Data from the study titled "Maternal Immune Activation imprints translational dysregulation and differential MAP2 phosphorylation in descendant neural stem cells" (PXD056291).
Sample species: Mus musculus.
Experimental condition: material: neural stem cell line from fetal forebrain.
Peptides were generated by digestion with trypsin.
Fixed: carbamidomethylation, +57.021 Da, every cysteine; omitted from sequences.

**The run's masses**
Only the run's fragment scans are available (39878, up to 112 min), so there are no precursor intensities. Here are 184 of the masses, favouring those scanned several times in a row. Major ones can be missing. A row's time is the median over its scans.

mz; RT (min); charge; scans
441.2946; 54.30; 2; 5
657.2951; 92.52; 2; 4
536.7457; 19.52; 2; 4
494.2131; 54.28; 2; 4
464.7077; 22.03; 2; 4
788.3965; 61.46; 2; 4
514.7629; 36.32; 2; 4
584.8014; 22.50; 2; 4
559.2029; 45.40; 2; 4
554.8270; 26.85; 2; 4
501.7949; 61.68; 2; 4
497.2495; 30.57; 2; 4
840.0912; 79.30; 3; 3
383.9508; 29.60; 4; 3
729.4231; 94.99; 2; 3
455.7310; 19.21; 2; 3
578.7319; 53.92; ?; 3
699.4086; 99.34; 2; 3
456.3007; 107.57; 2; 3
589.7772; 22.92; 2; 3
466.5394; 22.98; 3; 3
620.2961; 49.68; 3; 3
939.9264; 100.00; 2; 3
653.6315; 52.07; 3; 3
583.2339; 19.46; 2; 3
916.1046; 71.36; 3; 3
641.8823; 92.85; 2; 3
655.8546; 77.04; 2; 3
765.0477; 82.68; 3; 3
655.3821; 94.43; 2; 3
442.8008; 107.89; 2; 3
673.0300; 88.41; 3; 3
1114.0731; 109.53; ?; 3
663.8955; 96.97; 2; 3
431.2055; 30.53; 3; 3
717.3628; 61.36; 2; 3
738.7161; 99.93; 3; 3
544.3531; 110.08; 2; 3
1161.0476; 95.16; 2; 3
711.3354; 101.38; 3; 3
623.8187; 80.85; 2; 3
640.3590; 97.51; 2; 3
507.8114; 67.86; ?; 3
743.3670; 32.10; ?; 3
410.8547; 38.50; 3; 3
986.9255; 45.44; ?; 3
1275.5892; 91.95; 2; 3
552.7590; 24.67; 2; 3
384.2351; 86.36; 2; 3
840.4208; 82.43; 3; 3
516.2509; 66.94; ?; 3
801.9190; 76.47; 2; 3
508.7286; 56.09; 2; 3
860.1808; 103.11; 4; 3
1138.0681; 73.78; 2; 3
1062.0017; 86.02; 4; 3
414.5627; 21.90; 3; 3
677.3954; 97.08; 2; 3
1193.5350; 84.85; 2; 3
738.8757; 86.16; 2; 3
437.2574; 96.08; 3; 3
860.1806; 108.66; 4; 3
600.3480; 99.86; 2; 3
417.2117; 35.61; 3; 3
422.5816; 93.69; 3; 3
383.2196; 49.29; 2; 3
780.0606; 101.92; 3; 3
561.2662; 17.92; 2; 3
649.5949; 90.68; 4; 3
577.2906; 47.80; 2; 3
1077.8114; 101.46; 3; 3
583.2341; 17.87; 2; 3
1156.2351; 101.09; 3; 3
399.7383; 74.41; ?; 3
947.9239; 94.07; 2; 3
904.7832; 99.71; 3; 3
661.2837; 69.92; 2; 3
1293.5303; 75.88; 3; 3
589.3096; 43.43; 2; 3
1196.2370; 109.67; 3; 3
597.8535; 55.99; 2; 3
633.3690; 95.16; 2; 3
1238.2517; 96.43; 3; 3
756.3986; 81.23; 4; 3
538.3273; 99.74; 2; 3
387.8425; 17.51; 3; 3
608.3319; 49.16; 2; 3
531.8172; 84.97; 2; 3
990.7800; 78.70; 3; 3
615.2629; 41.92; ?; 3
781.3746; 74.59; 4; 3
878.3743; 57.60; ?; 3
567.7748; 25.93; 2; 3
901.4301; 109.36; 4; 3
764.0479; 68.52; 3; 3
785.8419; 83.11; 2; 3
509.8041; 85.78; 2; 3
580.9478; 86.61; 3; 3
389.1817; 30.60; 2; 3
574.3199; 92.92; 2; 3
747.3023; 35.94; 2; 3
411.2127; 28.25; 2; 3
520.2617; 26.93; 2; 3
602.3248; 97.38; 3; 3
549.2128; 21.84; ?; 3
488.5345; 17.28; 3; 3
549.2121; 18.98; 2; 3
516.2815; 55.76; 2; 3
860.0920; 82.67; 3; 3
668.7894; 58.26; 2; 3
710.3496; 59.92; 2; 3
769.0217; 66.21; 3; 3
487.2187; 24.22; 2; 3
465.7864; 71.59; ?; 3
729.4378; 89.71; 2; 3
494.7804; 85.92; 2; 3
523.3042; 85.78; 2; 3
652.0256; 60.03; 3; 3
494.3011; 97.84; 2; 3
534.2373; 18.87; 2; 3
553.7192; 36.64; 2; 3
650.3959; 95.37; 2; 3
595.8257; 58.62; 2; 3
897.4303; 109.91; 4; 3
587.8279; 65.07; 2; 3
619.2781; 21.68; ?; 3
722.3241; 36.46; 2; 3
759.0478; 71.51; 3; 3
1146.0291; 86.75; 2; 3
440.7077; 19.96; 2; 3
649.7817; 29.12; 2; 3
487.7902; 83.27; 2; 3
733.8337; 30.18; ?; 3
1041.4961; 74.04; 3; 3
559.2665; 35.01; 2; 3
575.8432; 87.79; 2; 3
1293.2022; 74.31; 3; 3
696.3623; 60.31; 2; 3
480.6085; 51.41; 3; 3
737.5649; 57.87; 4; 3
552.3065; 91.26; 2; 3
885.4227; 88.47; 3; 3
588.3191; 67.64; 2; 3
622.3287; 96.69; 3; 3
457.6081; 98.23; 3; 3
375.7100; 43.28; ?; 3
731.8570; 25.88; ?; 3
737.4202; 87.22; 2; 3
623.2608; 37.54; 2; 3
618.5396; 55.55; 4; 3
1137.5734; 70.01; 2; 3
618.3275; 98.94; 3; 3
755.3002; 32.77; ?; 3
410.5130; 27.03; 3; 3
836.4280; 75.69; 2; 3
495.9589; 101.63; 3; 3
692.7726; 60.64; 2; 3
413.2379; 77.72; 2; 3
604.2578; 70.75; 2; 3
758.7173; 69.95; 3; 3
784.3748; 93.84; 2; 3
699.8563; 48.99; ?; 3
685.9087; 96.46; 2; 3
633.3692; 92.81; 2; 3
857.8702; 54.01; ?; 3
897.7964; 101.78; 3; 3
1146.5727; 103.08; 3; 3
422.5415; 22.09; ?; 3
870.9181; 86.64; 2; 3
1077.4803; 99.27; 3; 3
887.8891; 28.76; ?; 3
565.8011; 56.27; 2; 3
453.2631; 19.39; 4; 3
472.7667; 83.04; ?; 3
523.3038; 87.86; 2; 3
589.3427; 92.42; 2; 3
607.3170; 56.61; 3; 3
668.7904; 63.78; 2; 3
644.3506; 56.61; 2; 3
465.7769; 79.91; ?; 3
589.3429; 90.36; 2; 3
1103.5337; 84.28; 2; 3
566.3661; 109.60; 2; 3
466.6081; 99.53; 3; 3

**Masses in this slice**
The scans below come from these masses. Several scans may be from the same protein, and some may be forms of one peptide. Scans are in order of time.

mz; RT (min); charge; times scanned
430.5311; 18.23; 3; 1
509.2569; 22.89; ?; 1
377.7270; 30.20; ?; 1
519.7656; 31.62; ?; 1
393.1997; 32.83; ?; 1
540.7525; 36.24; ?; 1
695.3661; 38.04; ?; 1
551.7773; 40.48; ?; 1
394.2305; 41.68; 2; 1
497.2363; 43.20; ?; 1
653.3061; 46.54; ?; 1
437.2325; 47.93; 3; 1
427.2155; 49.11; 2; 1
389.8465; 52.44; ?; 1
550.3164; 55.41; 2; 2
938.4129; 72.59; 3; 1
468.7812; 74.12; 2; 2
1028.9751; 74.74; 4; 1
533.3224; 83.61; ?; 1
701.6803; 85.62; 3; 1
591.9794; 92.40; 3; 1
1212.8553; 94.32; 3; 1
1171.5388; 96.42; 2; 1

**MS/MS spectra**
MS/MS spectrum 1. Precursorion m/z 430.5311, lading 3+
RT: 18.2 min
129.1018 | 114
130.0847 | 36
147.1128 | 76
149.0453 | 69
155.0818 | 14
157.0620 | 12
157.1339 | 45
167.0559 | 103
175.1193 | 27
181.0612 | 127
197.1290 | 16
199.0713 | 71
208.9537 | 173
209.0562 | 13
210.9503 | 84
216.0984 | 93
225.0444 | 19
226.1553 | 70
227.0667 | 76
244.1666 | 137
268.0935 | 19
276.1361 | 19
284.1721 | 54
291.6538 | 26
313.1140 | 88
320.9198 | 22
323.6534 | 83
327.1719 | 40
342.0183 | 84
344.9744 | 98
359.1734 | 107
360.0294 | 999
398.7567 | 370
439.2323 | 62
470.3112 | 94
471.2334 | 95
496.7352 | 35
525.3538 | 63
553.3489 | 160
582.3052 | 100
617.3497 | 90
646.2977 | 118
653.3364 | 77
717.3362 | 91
Proposed sequence: EDSQLASM(ox)QHK
Assignment confidence: fairly confident, 90%
Other possibilities: none found
Source protein: Microtubule-associated protein 4 (Map4, P27546)
Ions assigned:
y1 147.1128
y2 284.1721
y5 646.2977
y5^2+ 323.6534
y6 717.3362
y6^2+ 359.1734
y1-H2O 129.1018
y1-NH3 130.0847
y5-CH4SO^2+ 291.6538
y6-CH4SO 653.3364
y6-CH4SO^2+ 327.1719
y8-NH3^2+ 471.2334
b2-H2O 227.0667

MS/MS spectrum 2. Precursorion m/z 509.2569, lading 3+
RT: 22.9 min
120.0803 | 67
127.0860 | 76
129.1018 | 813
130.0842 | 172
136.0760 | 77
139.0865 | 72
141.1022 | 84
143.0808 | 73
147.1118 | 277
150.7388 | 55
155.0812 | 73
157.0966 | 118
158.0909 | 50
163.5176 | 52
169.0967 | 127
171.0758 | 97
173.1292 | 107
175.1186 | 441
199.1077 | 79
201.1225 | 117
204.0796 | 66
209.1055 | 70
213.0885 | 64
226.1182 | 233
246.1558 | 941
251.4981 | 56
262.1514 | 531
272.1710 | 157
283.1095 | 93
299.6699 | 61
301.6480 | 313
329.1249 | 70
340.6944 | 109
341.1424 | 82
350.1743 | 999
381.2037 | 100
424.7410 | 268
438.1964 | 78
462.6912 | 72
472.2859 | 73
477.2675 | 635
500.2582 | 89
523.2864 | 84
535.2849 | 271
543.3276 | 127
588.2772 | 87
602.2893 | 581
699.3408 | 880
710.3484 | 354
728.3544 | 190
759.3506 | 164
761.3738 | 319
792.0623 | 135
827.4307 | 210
Proposed sequence: KPAESGASVPPQDSR
Assignment confidence: fairly confident, 90%
Other possibilities: none found
Source protein: Epsin-2 (Epn2, Q8CHU3)
Ions assigned:
y1 175.1186
y2 262.1514
y5 602.2893
y5^2+ 301.6480
y6 699.3408
y6^2+ 350.1743
b8 728.3544
b9 827.4307
y1-NH3 158.0909
b8-H2O 710.3484
internal PQD 341.1424
internal PPQD 438.1964

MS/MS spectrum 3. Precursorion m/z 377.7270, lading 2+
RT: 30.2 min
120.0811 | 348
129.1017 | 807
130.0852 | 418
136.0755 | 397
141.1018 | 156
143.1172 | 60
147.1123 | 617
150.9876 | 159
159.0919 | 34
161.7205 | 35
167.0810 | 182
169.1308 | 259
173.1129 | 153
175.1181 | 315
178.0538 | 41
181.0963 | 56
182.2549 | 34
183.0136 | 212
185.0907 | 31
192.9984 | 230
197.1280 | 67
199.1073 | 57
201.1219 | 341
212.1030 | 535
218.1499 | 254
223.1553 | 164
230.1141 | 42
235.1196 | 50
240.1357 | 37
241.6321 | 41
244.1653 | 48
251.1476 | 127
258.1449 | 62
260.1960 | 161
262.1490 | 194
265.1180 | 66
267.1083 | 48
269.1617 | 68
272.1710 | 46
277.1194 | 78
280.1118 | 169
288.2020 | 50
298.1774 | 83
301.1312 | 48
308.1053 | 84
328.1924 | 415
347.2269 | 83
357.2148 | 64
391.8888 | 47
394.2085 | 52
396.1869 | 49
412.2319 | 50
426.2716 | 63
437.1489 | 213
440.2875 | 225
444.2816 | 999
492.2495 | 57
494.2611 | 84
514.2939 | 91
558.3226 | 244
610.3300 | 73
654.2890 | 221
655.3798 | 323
Proposed sequence: VPNPSLK
Assignment confidence: confident, 99%
Other possibilities: none found
Source protein: Mapk-regulated corepressor-interacting protein 1 (Mcrip1, Q3UGS4)
Ions assigned:
y1 147.1123
y2 260.1960
y3 347.2269
y4 444.2816
y5 558.3226
y6 655.3798
y6^2+ 328.1924
b2 197.1280
y1-H2O 129.1017
y1-NH3 130.0852
y4-H2O 426.2716
a2 169.1308
internal PSL 298.1774
internal PNPS 396.1869

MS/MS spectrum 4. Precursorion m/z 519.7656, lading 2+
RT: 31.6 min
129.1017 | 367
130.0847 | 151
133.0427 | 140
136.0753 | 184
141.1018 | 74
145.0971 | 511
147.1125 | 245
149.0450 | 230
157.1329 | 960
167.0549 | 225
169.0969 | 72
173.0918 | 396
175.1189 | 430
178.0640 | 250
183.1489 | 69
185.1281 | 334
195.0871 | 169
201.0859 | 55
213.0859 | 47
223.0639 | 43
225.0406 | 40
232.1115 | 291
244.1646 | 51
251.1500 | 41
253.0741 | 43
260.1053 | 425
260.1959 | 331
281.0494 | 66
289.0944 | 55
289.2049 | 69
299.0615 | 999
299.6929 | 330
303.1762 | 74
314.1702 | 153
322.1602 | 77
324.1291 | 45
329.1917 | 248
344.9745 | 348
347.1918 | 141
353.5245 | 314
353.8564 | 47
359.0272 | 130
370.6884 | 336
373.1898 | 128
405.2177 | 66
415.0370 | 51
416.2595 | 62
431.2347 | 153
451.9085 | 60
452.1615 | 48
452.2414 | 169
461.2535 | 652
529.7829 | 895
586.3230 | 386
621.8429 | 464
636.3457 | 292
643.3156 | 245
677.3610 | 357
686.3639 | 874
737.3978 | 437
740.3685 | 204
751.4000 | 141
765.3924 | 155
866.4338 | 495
Proposed sequence: TAETGYIQR
Assignment confidence: confident, 99%
Other possibilities: none found
Source protein: DNA-directed RNA polymerase II subunit RPB1 (Polr2a, P08775)
Ions assigned:
y1 175.1189
y2 303.1762
y3 416.2595
y5 636.3457
y6 737.3978
y7 866.4338
b2 173.0918
a2 145.0971
imm(Y) 136.0753

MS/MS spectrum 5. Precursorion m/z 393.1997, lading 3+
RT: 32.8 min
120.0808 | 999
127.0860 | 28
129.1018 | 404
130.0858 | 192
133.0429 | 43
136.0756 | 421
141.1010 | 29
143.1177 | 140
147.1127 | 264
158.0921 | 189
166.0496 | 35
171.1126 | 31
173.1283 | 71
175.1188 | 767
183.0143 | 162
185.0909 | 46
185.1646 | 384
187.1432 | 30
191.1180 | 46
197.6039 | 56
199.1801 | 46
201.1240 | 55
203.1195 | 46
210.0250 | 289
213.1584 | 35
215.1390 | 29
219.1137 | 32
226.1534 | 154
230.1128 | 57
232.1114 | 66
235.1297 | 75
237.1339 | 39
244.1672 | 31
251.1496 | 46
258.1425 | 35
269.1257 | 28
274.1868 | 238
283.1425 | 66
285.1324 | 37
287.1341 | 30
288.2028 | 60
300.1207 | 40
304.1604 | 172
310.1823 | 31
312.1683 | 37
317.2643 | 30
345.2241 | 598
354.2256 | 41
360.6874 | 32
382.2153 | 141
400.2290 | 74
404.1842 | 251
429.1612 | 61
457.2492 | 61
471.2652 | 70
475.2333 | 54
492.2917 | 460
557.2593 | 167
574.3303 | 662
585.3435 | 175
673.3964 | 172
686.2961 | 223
Proposed sequence: KPSDEEFAVR
Assignment confidence: confident, 99%
Other possibilities: none found
Source protein: Rho guanine nucleotide exchange factor 7 (Arhgef7, Q9ES28)
Ions assigned:
y1 175.1188
y2 274.1868
y3 345.2241
y4 492.2917
b2 226.1534
b5 557.2593
b6 686.2961
y1-NH3 158.0921
internal AV-CO 143.1177
internal AV 171.1126
internal PS 185.0909
internal FA-CO 191.1180
internal FA 219.1137
internal PSD 300.1207
internal PSDE 429.1612
imm(F) 120.0808

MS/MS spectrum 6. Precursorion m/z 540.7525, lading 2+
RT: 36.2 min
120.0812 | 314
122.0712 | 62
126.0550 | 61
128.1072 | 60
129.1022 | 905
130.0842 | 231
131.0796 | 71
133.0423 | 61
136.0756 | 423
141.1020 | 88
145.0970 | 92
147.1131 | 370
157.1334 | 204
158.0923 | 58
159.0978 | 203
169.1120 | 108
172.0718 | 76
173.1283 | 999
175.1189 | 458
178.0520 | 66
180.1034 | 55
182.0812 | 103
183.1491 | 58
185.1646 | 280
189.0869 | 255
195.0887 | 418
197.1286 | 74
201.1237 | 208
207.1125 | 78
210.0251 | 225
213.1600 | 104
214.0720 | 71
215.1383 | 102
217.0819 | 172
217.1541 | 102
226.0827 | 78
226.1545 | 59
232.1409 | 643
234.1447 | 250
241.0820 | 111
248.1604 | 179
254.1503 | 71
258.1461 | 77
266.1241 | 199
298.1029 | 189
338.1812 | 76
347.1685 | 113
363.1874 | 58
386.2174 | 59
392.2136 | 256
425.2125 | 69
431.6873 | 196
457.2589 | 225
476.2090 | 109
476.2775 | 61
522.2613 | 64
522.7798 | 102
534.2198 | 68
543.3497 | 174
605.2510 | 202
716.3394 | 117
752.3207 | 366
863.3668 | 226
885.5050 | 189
Proposed sequence: SLGAEM(ox)DSVR
Assignment confidence: confident, 98%
Other possibilities: none found
Source protein: Transcription factor COE2 (Ebf2, O08792)
Ions assigned:
y1 175.1189
y6 752.3207
b2 201.1237
b3 258.1461
b6 605.2510
y1-NH3 158.0923
y8-NH3 863.3668
y8-H2O^2+ 431.6873
a2 173.1283

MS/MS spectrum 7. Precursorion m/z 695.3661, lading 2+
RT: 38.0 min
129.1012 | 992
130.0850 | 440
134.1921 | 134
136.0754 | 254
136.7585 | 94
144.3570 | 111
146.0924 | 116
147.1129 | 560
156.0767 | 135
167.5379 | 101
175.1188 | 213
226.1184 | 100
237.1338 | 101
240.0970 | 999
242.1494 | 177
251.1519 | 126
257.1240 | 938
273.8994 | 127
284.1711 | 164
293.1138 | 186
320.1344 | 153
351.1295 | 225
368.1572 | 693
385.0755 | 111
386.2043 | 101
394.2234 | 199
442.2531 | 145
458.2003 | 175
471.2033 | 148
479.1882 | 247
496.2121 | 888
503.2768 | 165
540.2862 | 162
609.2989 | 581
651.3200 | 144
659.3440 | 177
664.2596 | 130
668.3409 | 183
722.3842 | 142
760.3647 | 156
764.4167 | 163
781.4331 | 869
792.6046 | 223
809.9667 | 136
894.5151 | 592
Proposed sequence: (pyro)-QQQQLIQQQHK
Assignment confidence: tentative, 50%
Other possibilities: (pyro)-QQQQLLQQQHK - tentative, 50%
The sequence fits with Ile and with Leu.
Source protein: Transcription factor SOX-13 (Sox13, Q04891) (or a close relative)
Ions assigned under the best match:
y1 147.1129
y2 284.1711
y4 540.2862
y5 668.3409
y6 781.4331
y7 894.5151
b2 240.0970
b3 368.1572
b4 496.2121
b5 609.2989
b6 722.3842
y1-H2O 129.1012
y1-NH3 130.0850
y5-NH3 651.3200
y6-NH3 764.4167
y8-NH3^2+ 503.2768
b3-NH3 351.1295
b4-NH3 479.1882
internal QL 242.1494
internal QQ 257.1240

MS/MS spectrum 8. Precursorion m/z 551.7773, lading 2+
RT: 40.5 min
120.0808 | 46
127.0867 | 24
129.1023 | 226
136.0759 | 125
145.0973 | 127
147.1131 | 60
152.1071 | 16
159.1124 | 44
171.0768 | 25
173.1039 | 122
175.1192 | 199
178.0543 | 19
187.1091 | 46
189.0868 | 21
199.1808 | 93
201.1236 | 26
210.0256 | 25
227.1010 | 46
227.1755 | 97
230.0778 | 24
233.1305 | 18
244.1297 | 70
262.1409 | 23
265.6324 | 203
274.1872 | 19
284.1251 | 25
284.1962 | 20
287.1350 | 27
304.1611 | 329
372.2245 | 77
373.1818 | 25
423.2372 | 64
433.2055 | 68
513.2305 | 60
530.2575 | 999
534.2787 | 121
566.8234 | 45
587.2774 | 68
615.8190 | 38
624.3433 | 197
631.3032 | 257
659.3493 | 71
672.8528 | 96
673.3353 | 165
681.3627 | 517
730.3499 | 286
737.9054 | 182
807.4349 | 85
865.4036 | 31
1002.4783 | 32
Proposed sequence: KVGSSGDAPER
Assignment confidence: confident, 99%
Other possibilities: none found
Source protein: MFLJ00226 protein (mFLJ00226, Q6KAP6)
Ions assigned:
y1 175.1192
y2 304.1611
y5 587.2774
b4 372.2245
b7 631.3032
y2-NH3 287.1350

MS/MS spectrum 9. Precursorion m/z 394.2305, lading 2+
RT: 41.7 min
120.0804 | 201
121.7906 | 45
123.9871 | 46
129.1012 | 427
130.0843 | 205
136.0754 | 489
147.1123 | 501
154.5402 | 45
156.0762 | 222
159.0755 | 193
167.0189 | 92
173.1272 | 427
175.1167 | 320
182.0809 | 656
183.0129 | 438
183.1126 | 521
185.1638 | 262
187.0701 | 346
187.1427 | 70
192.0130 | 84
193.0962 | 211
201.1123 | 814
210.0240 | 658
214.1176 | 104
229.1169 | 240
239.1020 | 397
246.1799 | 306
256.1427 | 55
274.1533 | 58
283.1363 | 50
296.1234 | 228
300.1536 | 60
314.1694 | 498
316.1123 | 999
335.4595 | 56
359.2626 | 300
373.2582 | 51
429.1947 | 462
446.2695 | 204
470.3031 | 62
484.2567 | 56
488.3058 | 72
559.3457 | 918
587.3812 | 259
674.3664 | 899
Proposed sequence: LDAELVK
Assignment confidence: confident, 99%
Other possibilities: none found
Source protein: Charged multivesicular body protein 5 (Chmp5, Q9D7S9)
Ions assigned:
y1 147.1123
y2 246.1799
y3 359.2626
y4 488.3058
y5 559.3457
y6 674.3664
b2 229.1169
b3 300.1536
b4 429.1947
y1-H2O 129.1012
y1-NH3 130.0843
internal AEL 314.1694
internal DAE 316.1123

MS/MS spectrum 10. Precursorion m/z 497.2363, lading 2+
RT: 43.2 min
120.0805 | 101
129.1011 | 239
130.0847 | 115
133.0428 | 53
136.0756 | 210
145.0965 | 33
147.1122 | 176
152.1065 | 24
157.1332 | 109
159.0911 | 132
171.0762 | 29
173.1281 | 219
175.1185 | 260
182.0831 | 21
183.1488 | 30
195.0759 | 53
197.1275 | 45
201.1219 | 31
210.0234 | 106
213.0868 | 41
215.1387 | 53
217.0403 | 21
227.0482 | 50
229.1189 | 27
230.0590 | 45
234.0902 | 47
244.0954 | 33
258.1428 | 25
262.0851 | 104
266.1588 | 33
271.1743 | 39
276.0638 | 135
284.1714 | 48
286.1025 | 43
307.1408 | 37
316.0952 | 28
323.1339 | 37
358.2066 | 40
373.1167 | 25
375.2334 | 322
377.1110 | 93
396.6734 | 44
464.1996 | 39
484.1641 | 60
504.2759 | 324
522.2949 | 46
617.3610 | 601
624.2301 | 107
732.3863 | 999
Proposed sequence: M(ox)NDLSEIR
Assignment confidence: fairly confident, 90%
Other possibilities: none found
Source protein: Phosphatidylinositide phosphatase SAC2 (Inpp5f, Q8CDA1)
Ions assigned:
y1 175.1185
y4 504.2759
y5 617.3610
y6 732.3863
b2 262.0851
b3 377.1110
y2-NH3 271.1743
a2 234.0902
internal LS-CO 173.1281
internal LS 201.1219
internal DL 229.1189

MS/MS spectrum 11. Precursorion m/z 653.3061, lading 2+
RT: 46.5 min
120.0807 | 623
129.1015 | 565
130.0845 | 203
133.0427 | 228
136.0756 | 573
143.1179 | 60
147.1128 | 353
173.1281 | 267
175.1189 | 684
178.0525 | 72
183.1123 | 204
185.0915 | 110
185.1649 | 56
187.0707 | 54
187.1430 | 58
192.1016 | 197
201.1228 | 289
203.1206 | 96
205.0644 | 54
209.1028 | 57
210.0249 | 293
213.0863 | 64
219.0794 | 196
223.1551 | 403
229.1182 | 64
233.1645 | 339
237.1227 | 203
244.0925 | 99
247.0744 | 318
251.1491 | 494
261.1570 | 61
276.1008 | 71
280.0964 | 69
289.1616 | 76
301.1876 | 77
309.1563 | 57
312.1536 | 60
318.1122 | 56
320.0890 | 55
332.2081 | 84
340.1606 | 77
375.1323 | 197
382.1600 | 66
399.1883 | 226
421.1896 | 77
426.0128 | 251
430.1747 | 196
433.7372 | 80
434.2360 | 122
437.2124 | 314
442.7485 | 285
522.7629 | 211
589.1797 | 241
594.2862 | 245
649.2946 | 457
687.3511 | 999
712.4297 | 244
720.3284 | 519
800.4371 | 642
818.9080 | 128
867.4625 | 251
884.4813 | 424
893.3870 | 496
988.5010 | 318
Proposed sequence: MDAGMIGNQVNR
Assignment confidence: confident, 99%
Other possibilities: none found
Source protein: N-alpha-acetyltransferase 35, NatC auxiliary subunit (Naa35, Q6PHQ8)
Ions assigned:
y1 175.1189
y2 289.1616
y6 687.3511
y7 800.4371
y9 988.5010
b2 247.0744
b3 318.1122
b4 375.1323
a2 219.0794
internal DAG 244.0925

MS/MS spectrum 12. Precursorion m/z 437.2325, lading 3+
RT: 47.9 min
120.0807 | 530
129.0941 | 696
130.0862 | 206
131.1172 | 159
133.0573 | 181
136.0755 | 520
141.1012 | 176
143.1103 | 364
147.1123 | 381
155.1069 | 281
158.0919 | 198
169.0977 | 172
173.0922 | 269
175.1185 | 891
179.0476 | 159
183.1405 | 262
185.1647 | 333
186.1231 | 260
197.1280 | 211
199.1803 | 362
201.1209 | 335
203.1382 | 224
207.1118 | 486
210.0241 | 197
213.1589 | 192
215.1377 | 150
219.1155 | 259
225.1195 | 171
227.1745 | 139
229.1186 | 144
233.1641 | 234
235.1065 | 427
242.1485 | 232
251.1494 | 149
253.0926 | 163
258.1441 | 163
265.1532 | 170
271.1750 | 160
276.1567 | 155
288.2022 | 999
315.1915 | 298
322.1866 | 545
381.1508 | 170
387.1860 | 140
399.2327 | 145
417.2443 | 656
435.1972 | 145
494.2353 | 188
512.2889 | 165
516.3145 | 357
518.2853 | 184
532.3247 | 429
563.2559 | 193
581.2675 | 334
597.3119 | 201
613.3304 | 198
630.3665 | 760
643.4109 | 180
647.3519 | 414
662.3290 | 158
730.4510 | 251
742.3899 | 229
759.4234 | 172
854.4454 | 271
Proposed sequence: GADHISVNVELR
Assignment confidence: confident, 99%
Other possibilities: none found
Source protein: Plexin-B1 (Plxnb1, Q8CJH3)
Ions assigned:
y1 175.1185
y2 288.2022
y3 417.2443
y4 516.3145
b4 381.1508
b5 494.2353
b6 581.2675
y1-NH3 158.0919
y2-NH3 271.1750
y3-H2O 399.2327
y5-NH3 613.3304
b6-H2O 563.2559
b7-H2O 662.3290

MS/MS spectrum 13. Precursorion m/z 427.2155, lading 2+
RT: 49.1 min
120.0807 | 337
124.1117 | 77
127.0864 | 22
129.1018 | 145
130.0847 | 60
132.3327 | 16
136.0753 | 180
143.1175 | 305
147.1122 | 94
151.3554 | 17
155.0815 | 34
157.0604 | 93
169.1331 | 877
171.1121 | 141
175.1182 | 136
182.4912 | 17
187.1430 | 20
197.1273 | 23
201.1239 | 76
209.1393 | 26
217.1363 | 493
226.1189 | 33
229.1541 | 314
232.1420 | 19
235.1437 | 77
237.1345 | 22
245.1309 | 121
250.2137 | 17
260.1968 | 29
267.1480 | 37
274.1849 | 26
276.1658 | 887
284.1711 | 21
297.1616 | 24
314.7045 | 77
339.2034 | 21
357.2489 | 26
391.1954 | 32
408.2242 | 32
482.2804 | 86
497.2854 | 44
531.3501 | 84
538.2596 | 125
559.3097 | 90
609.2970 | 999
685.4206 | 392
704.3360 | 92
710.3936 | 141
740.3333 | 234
Proposed sequence: LMAFDTR
Assignment confidence: confident, 99%
Other possibilities: none found
Source protein: Guanine nucleotide-binding protein subunit alpha-13 (Gna13, P27601)
Ions assigned:
y1 175.1182
y2 276.1658
y3 391.1954
y4 538.2596
y5 609.2970
y6 740.3333
b2 245.1309
a2 217.1363
imm(F) 120.0807

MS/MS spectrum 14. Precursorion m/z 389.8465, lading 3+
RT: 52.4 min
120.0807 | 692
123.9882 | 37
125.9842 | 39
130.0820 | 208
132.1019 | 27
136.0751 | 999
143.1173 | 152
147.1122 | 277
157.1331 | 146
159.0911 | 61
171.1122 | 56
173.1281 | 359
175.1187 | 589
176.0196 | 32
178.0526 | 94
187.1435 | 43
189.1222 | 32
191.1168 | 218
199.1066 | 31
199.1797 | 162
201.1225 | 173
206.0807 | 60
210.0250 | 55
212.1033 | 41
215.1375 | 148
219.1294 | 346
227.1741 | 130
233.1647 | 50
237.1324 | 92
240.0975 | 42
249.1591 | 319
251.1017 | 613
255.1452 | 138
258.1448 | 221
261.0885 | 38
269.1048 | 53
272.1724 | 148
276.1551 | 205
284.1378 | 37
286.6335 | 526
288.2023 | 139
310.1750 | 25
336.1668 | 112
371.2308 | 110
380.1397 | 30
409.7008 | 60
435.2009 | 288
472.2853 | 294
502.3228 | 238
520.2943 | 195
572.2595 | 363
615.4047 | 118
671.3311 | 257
Proposed sequence: DYAFVHMER
Assignment confidence: confident, 99%
Other possibilities: none found
Source protein: a variant or close relative of RNA-binding protein 14 (Rbm14, Q8C2Q3)
Ions assigned:
y1 175.1187
y3 435.2009
y4 572.2595
y4^2+ 286.6335
y5 671.3311
y5^2+ 336.1668
y6^2+ 409.7008
b2-H2O 261.0885
a2 251.1017
internal VH 237.1324
internal HM 269.1048
imm(F) 120.0807
imm(Y) 136.0751

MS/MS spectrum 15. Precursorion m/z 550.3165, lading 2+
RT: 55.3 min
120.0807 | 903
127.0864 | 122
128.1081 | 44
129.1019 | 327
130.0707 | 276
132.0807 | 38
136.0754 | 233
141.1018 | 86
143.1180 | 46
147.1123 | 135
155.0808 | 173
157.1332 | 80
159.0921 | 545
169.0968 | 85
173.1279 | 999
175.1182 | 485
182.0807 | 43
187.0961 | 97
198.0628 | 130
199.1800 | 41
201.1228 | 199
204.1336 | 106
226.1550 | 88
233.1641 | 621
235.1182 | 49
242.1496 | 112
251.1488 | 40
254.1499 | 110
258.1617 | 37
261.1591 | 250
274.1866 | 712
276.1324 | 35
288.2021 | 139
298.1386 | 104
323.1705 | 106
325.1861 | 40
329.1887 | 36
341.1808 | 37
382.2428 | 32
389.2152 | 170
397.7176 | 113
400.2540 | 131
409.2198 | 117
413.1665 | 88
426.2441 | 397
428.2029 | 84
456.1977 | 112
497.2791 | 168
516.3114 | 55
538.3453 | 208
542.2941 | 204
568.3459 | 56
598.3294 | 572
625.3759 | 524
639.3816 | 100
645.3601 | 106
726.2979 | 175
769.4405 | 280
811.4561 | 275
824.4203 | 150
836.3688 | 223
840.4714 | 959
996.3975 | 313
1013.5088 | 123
Proposed sequence: FIAGITAPPGR
Assignment confidence: confident, 99%
Other possibilities: none found
Source protein: Succinate--CoA ligase [ADP/GDP-forming] subunit alpha, mitochondrial (Suclg1, Q9WUM5)
Ions assigned:
y1 175.1182
y3 329.1887
y4 426.2441
y5 497.2791
y6 598.3294
b2 261.1591
b4 389.2152
y4-NH3 409.2198
a2 233.1641
internal IAG 242.1496
internal APPG 323.1705
imm(F) 120.0807

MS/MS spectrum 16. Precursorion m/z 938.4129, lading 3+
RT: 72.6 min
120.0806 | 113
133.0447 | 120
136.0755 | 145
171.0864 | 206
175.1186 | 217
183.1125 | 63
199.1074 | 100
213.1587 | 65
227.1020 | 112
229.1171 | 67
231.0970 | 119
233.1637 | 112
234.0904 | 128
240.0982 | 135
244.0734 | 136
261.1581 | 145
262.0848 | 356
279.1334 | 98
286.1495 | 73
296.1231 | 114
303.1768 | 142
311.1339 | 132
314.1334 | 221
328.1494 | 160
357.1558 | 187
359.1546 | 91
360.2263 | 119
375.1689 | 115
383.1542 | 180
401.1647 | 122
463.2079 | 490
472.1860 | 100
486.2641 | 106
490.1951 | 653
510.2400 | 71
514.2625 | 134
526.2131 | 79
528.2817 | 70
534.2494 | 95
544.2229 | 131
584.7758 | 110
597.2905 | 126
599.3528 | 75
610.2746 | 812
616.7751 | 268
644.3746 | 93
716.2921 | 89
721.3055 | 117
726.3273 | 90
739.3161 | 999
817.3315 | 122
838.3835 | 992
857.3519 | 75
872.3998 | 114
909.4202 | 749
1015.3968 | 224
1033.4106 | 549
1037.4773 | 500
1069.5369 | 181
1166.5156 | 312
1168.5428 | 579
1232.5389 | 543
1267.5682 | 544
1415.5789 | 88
Proposed sequence: CTLDPETSEPTDSLTEQAVEFCQR
Assignment confidence: confident, 99%
Other possibilities: none found
Source protein: Long-chain-fatty-acid--CoA ligase ACSBG1 (Acsbg1, Q99PU5)
Ions assigned:
y1 175.1186
y2 303.1768
y3 463.2079
y4 610.2746
y5 739.3161
y6 838.3835
y7 909.4202
y8 1037.4773
y9 1166.5156
y10 1267.5682
b2 262.0848
b3 375.1689
b4 490.1951
b6 716.2921
b7 817.3315
b9 1033.4106
y2-NH3 286.1495
y5-H2O 721.3055
y8-H2O^2+ 510.2400
b2-H2O 244.0734
b3-H2O 357.1558
b4-H2O 472.1860
b9-H2O 1015.3968
a1 133.0447
a2 234.0904
internal PT 199.1074
internal PE 227.1020
internal LD 229.1171
internal ET 231.0970
internal SEP-H2O 296.1231
internal SEP 314.1334
internal PET 328.1494
internal TEQ 359.1546
internal PTDS 401.1647
internal PETSE 544.2229
imm(F) 120.0806

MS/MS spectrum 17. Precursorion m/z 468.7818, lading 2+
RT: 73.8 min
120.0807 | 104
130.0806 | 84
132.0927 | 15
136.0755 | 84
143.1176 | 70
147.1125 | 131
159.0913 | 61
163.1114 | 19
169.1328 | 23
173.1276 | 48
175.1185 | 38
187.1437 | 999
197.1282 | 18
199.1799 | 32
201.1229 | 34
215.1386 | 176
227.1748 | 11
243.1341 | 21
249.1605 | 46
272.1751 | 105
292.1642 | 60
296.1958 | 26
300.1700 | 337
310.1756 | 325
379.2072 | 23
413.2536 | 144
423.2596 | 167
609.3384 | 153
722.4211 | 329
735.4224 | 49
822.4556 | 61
Proposed sequence: TLLWLYK
Assignment confidence: confident, 99%
Other possibilities: none found
Source protein: Elongation factor 1-gamma (Eef1g, Q9D8N0)
Ions assigned:
y1 147.1125
y2 310.1756
y3 423.2596
y4 609.3384
y5 722.4211
b2 215.1386
y2-H2O 292.1642
b2-H2O 197.1282
a2 187.1437
internal LL-CO 199.1799
internal LL 227.1748
internal LW-CO 272.1751
internal LW 300.1700
internal LLW 413.2536
imm(Y) 136.0755
imm(W) 159.0913

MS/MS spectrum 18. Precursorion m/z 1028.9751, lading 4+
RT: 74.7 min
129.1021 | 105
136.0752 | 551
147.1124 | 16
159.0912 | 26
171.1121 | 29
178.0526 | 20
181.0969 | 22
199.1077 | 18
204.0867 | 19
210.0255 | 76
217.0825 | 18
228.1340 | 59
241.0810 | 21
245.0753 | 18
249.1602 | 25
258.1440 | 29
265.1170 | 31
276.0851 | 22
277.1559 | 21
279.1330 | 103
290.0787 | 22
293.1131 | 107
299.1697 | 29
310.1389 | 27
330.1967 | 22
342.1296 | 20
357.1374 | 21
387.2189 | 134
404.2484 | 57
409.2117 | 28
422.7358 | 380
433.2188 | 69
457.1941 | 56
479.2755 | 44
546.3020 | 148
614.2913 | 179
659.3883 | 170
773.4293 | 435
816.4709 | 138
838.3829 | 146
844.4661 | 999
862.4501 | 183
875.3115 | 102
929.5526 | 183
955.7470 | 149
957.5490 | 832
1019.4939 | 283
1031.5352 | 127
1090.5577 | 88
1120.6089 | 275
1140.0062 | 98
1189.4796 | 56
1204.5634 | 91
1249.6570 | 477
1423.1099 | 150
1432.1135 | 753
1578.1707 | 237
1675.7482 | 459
Proposed sequence: RFEIINAIYEPTEEECEWKPDEEDEVSEELKEK
Assignment confidence: fairly confident, 90%
Other possibilities: none found
Source protein: Nucleosome assembly protein 1-like 1 (Nap1l1, P28656)
Ions assigned:
y1 147.1124
y3 404.2484
y7 862.4501
y9 1090.5577
y14 1675.7482
y14^2+ 838.3829
y18^2+ 1140.0062
b3 433.2188
b4 546.3020
b5 659.3883
b5^2+ 330.1967
b6 773.4293
b6^2+ 387.2189
b7 844.4661
b7^2+ 422.7358
b8 957.5490
b8^2+ 479.2755
b9 1120.6089
b10 1249.6570
y1-H2O 129.1021
y2-H2O 258.1440
a7 816.4709
a8 929.5526
internal PT-CO 171.1121
internal PT-H2O 181.0969
internal PT 199.1077
internal SE 217.0825
internal IN 228.1340
internal DE 245.0753
internal IY-CO 249.1602
internal YE-CO 265.1170
internal IY 277.1559
internal EC 290.0787
internal YE 293.1131
internal INA 299.1697
internal PDE 342.1296
internal EPTE 457.1941
imm(Y) 136.0752
imm(W) 159.0912

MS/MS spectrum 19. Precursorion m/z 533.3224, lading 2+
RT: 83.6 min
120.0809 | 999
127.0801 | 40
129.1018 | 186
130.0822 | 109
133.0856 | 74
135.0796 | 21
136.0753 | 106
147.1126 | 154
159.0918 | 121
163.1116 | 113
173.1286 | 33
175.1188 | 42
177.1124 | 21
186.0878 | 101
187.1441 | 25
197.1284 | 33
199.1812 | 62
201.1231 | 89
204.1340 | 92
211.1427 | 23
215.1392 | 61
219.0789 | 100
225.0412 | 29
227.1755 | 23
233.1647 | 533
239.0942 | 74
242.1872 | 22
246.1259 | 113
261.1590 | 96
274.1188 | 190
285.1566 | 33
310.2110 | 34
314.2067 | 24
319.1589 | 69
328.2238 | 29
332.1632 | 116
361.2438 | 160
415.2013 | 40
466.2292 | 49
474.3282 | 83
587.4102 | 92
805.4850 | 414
Proposed sequence: FLSMLLTLK
Assignment confidence: confident, 99%
Other possibilities: none found
Source protein: Long-chain-fatty-acid--CoA ligase ACSBG1 (Acsbg1, Q99PU5)
Ions assigned:
y1 147.1126
y3 361.2438
y4 474.3282
y5 587.4102
y7 805.4850
b2 261.1590
y1-H2O 129.1018
y2-H2O 242.1872
a2 233.1647
internal LS-CO 173.1286
internal LT-CO 187.1441
internal LT-H2O 197.1284
internal LL-CO 199.1812
internal LS 201.1231
internal LT 215.1392
internal SM 219.0789
internal LL 227.1755
internal LLT-H2O 310.2110
internal LLT 328.2238
internal LSM 332.1632
imm(F) 120.0809

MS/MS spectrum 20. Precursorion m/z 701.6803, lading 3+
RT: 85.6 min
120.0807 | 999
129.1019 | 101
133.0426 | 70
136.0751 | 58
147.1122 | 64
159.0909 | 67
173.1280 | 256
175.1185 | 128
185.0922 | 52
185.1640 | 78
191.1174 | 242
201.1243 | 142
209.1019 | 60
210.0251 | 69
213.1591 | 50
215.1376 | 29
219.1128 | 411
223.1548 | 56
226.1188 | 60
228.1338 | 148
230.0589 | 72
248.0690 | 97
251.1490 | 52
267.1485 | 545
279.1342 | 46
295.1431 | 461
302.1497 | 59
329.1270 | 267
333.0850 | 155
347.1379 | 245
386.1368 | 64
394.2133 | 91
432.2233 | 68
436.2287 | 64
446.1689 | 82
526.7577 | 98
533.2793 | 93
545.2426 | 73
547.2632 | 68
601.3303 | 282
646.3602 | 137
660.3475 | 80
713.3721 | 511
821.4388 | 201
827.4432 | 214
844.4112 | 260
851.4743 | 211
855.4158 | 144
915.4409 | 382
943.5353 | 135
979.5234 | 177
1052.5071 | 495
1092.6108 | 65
Proposed sequence: FFVLCGDLVHAMPGTPWR
Assignment confidence: fairly confident, 90%
Other possibilities: none found
Source protein: Serine/threonine-protein phosphatase CPPED1 (Cpped1, Q8BFS6)
Ions assigned:
y1 175.1185
y6 713.3721
y7 844.4112
y8 915.4409
y9 1052.5071
y9^2+ 526.7577
y15^2+ 855.4158
b2 295.1431
b3 394.2133
a2 267.1485
internal VL-CO 185.1640
internal HA 209.1019
internal VL 213.1591
internal CGD 333.0850
internal LCGD 446.1689
imm(F) 120.0807
imm(C(cam)) 133.0426
imm(W) 159.0909

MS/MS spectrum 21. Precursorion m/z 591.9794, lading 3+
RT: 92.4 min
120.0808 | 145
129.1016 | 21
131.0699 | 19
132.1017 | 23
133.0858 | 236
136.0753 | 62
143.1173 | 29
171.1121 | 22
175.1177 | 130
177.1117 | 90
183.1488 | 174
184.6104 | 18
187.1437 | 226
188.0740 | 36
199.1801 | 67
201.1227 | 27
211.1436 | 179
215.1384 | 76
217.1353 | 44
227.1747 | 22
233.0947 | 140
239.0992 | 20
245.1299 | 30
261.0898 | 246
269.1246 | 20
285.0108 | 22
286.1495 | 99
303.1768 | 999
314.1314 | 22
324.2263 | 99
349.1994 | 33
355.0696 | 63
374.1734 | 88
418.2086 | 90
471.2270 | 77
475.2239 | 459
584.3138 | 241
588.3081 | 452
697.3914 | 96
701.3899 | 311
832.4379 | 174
Proposed sequence: MELPIISSAMLIGDQR
Assignment confidence: confident, 99%
Other possibilities: none found
Source protein: Long-chain-fatty-acid--CoA ligase ACSBG1 (Acsbg1, Q99PU5)
Ions assigned:
y1 175.1177
y2 303.1768
y3 418.2086
y4 475.2239
y5 588.3081
y6 701.3899
y7 832.4379
b2 261.0898
b3 374.1734
b4 471.2270
b5 584.3138
b6 697.3914
y2-NH3 286.1495
a2 233.0947
internal IG-CO 143.1173
internal IG 171.1121
internal LP-CO 183.1488
internal II-CO 199.1801
internal IS 201.1227
internal LP 211.1436
internal ML-CO 217.1353
internal II 227.1747
internal ML 245.1299
internal LPI 324.2263

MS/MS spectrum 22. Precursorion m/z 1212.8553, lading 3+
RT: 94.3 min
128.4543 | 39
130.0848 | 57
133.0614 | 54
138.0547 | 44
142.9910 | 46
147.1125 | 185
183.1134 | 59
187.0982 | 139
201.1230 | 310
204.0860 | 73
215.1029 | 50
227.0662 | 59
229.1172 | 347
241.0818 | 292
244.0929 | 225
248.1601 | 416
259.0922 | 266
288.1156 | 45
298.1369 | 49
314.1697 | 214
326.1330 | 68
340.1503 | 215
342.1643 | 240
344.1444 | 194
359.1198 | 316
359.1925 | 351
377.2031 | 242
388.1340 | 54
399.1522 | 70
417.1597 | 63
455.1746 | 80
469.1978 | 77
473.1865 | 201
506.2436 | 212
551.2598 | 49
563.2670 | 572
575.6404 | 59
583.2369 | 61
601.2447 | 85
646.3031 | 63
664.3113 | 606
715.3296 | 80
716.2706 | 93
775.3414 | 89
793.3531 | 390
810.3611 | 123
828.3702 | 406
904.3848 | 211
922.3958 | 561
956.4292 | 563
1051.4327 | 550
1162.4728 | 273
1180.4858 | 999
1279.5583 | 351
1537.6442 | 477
Proposed sequence: (ac)-ADIDNKEQSELDQDLEDVEEVEEEETGEETK
Assignment confidence: confident, 99%
Other possibilities: none found
Source protein: Nucleosome assembly protein 1-like 1 (Nap1l1, P28656)
Ions assigned:
y1 147.1125
y2 248.1601
y3 377.2031
y4 506.2436
y5 563.2670
y6 664.3113
y7 793.3531
y8 922.3958
y9 1051.4327
y10 1180.4858
y11 1279.5583
y13 1537.6442
b3 342.1643
b7 828.3702
b8 956.4292
y1-NH3 130.0848
y3-H2O 359.1925
y6-H2O 646.3031
y7-H2O 775.3414
y8-H2O 904.3848
y10-H2O 1162.4728
b7-H2O 810.3611
a3 314.1697
internal DI-CO 201.1230
internal DV 215.1029
internal DI 229.1172
internal EE-H2O 241.0818
internal DQ 244.0929
internal EE 259.0922
internal ETG 288.1156
internal DID 344.1444
internal DQD 359.1198
internal EEE 388.1340
internal EETG 417.1597
internal DLED 473.1865

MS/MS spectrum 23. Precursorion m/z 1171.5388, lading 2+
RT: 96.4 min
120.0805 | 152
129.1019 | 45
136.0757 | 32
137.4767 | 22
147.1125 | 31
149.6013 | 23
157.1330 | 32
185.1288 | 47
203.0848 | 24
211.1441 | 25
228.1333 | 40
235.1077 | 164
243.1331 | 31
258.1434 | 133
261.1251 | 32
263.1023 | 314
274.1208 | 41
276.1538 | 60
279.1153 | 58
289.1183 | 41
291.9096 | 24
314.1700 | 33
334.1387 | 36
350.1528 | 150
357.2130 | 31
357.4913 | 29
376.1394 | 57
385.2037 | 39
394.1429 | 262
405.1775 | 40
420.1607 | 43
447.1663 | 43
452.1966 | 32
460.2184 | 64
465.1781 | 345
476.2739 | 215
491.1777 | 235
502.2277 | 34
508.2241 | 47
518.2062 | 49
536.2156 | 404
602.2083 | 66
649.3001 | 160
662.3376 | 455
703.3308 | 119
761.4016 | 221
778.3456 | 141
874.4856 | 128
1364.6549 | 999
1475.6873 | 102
Proposed sequence: DFMAALEAEPYDDIVGETVEK
Assignment confidence: confident, 99%
Other possibilities: none found
Source protein: Microtubule-associated protein 4 (Map4, P27546)
Ions assigned:
y1 147.1125
y2 276.1538
y4 476.2739
y6 662.3376
y7 761.4016
y8 874.4856
y12 1364.6549
b2 263.1023
b3 394.1429
b4 465.1781
b5 536.2156
b6 649.3001
b7 778.3456
y1-H2O 129.1019
y2-H2O 258.1434
y3-H2O 357.2130
y13-H2O 1475.6873
b4-H2O 447.1663
b5-H2O 518.2062
a2 235.1077
a5 508.2241
internal AL-CO 157.1330
internal AL 185.1288
internal MA 203.0848
internal LE 243.1331
internal PY 261.1251
internal MAA 274.1208
internal FM 279.1153
internal ALE 314.1700
internal FMA 350.1528
internal PYDD 491.1777
internal PYDDIV 703.3308
imm(F) 120.0805
imm(Y) 136.0757

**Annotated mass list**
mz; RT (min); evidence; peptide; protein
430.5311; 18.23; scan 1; EDSQLASM(ox)QHK; Map4
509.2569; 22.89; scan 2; KPAESGASVPPQDSR; Epn2
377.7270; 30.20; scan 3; VPNPSLK; Mcrip1
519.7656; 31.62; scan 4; TAETGYIQR; Polr2a
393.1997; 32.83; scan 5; KPSDEEFAVR; Arhgef7
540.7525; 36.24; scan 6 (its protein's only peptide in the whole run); SLGAEM(ox)DSVR; Ebf2 (rests on one peptide)
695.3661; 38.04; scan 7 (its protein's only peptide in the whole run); (pyro)-QQQQLIQQQHK (I or L uncertain); Sox13 (or a close relative) (rests on one peptide)
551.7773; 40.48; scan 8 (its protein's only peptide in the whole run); KVGSSGDAPER; MFLJ00226 protein (Q6KAP6) (rests on one peptide)
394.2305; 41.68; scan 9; LDAELVK; Chmp5
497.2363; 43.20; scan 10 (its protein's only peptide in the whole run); M(ox)NDLSEIR; Inpp5f (rests on one peptide)
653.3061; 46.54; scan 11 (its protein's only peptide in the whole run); MDAGMIGNQVNR; Naa35 (rests on one peptide)
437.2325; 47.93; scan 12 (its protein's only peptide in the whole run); GADHISVNVELR; Plxnb1 (rests on one peptide)
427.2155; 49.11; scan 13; LMAFDTR; Gna13
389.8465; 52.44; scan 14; DYAFVHMER; a variant or close relative of Rbm14
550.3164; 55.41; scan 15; FIAGITAPPGR; Suclg1
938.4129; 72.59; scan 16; CTLDPETSEPTDSLTEQAVEFCQR; Acsbg1
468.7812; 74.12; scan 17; TLLWLYK; Eef1g
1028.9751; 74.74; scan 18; RFEIINAIYEPTEEECEWKPDEEDEVSEELKEK; Nap1l1
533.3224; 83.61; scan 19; FLSMLLTLK; Acsbg1
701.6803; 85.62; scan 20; FFVLCGDLVHAMPGTPWR; Cpped1
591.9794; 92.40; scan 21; MELPIISSAMLIGDQR; Acsbg1
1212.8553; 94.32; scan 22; (ac)-ADIDNKEQSELDQDLEDVEEVEEEETGEETK; Nap1l1
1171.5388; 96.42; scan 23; DFMAALEAEPYDDIVGETVEK; Map4

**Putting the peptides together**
- Scans 1 and 23: 2 peptides of Microtubule-associated protein 4 (Map4, P27546). These scans cover residues 24-44 and 577-587 of its 1125 residues.
- Scans 16, 19 and 21: 3 peptides of Long-chain-fatty-acid--CoA ligase ACSBG1 (Acsbg1, Q99PU5). These scans cover residues 586-601 and 603-635 of its 721 residues.
- Scans 18 and 22: 2 peptides of Nucleosome assembly protein 1-like 1 (Nap1l1, P28656). These scans cover residues 2-32 and 117-149 of its 391 residues.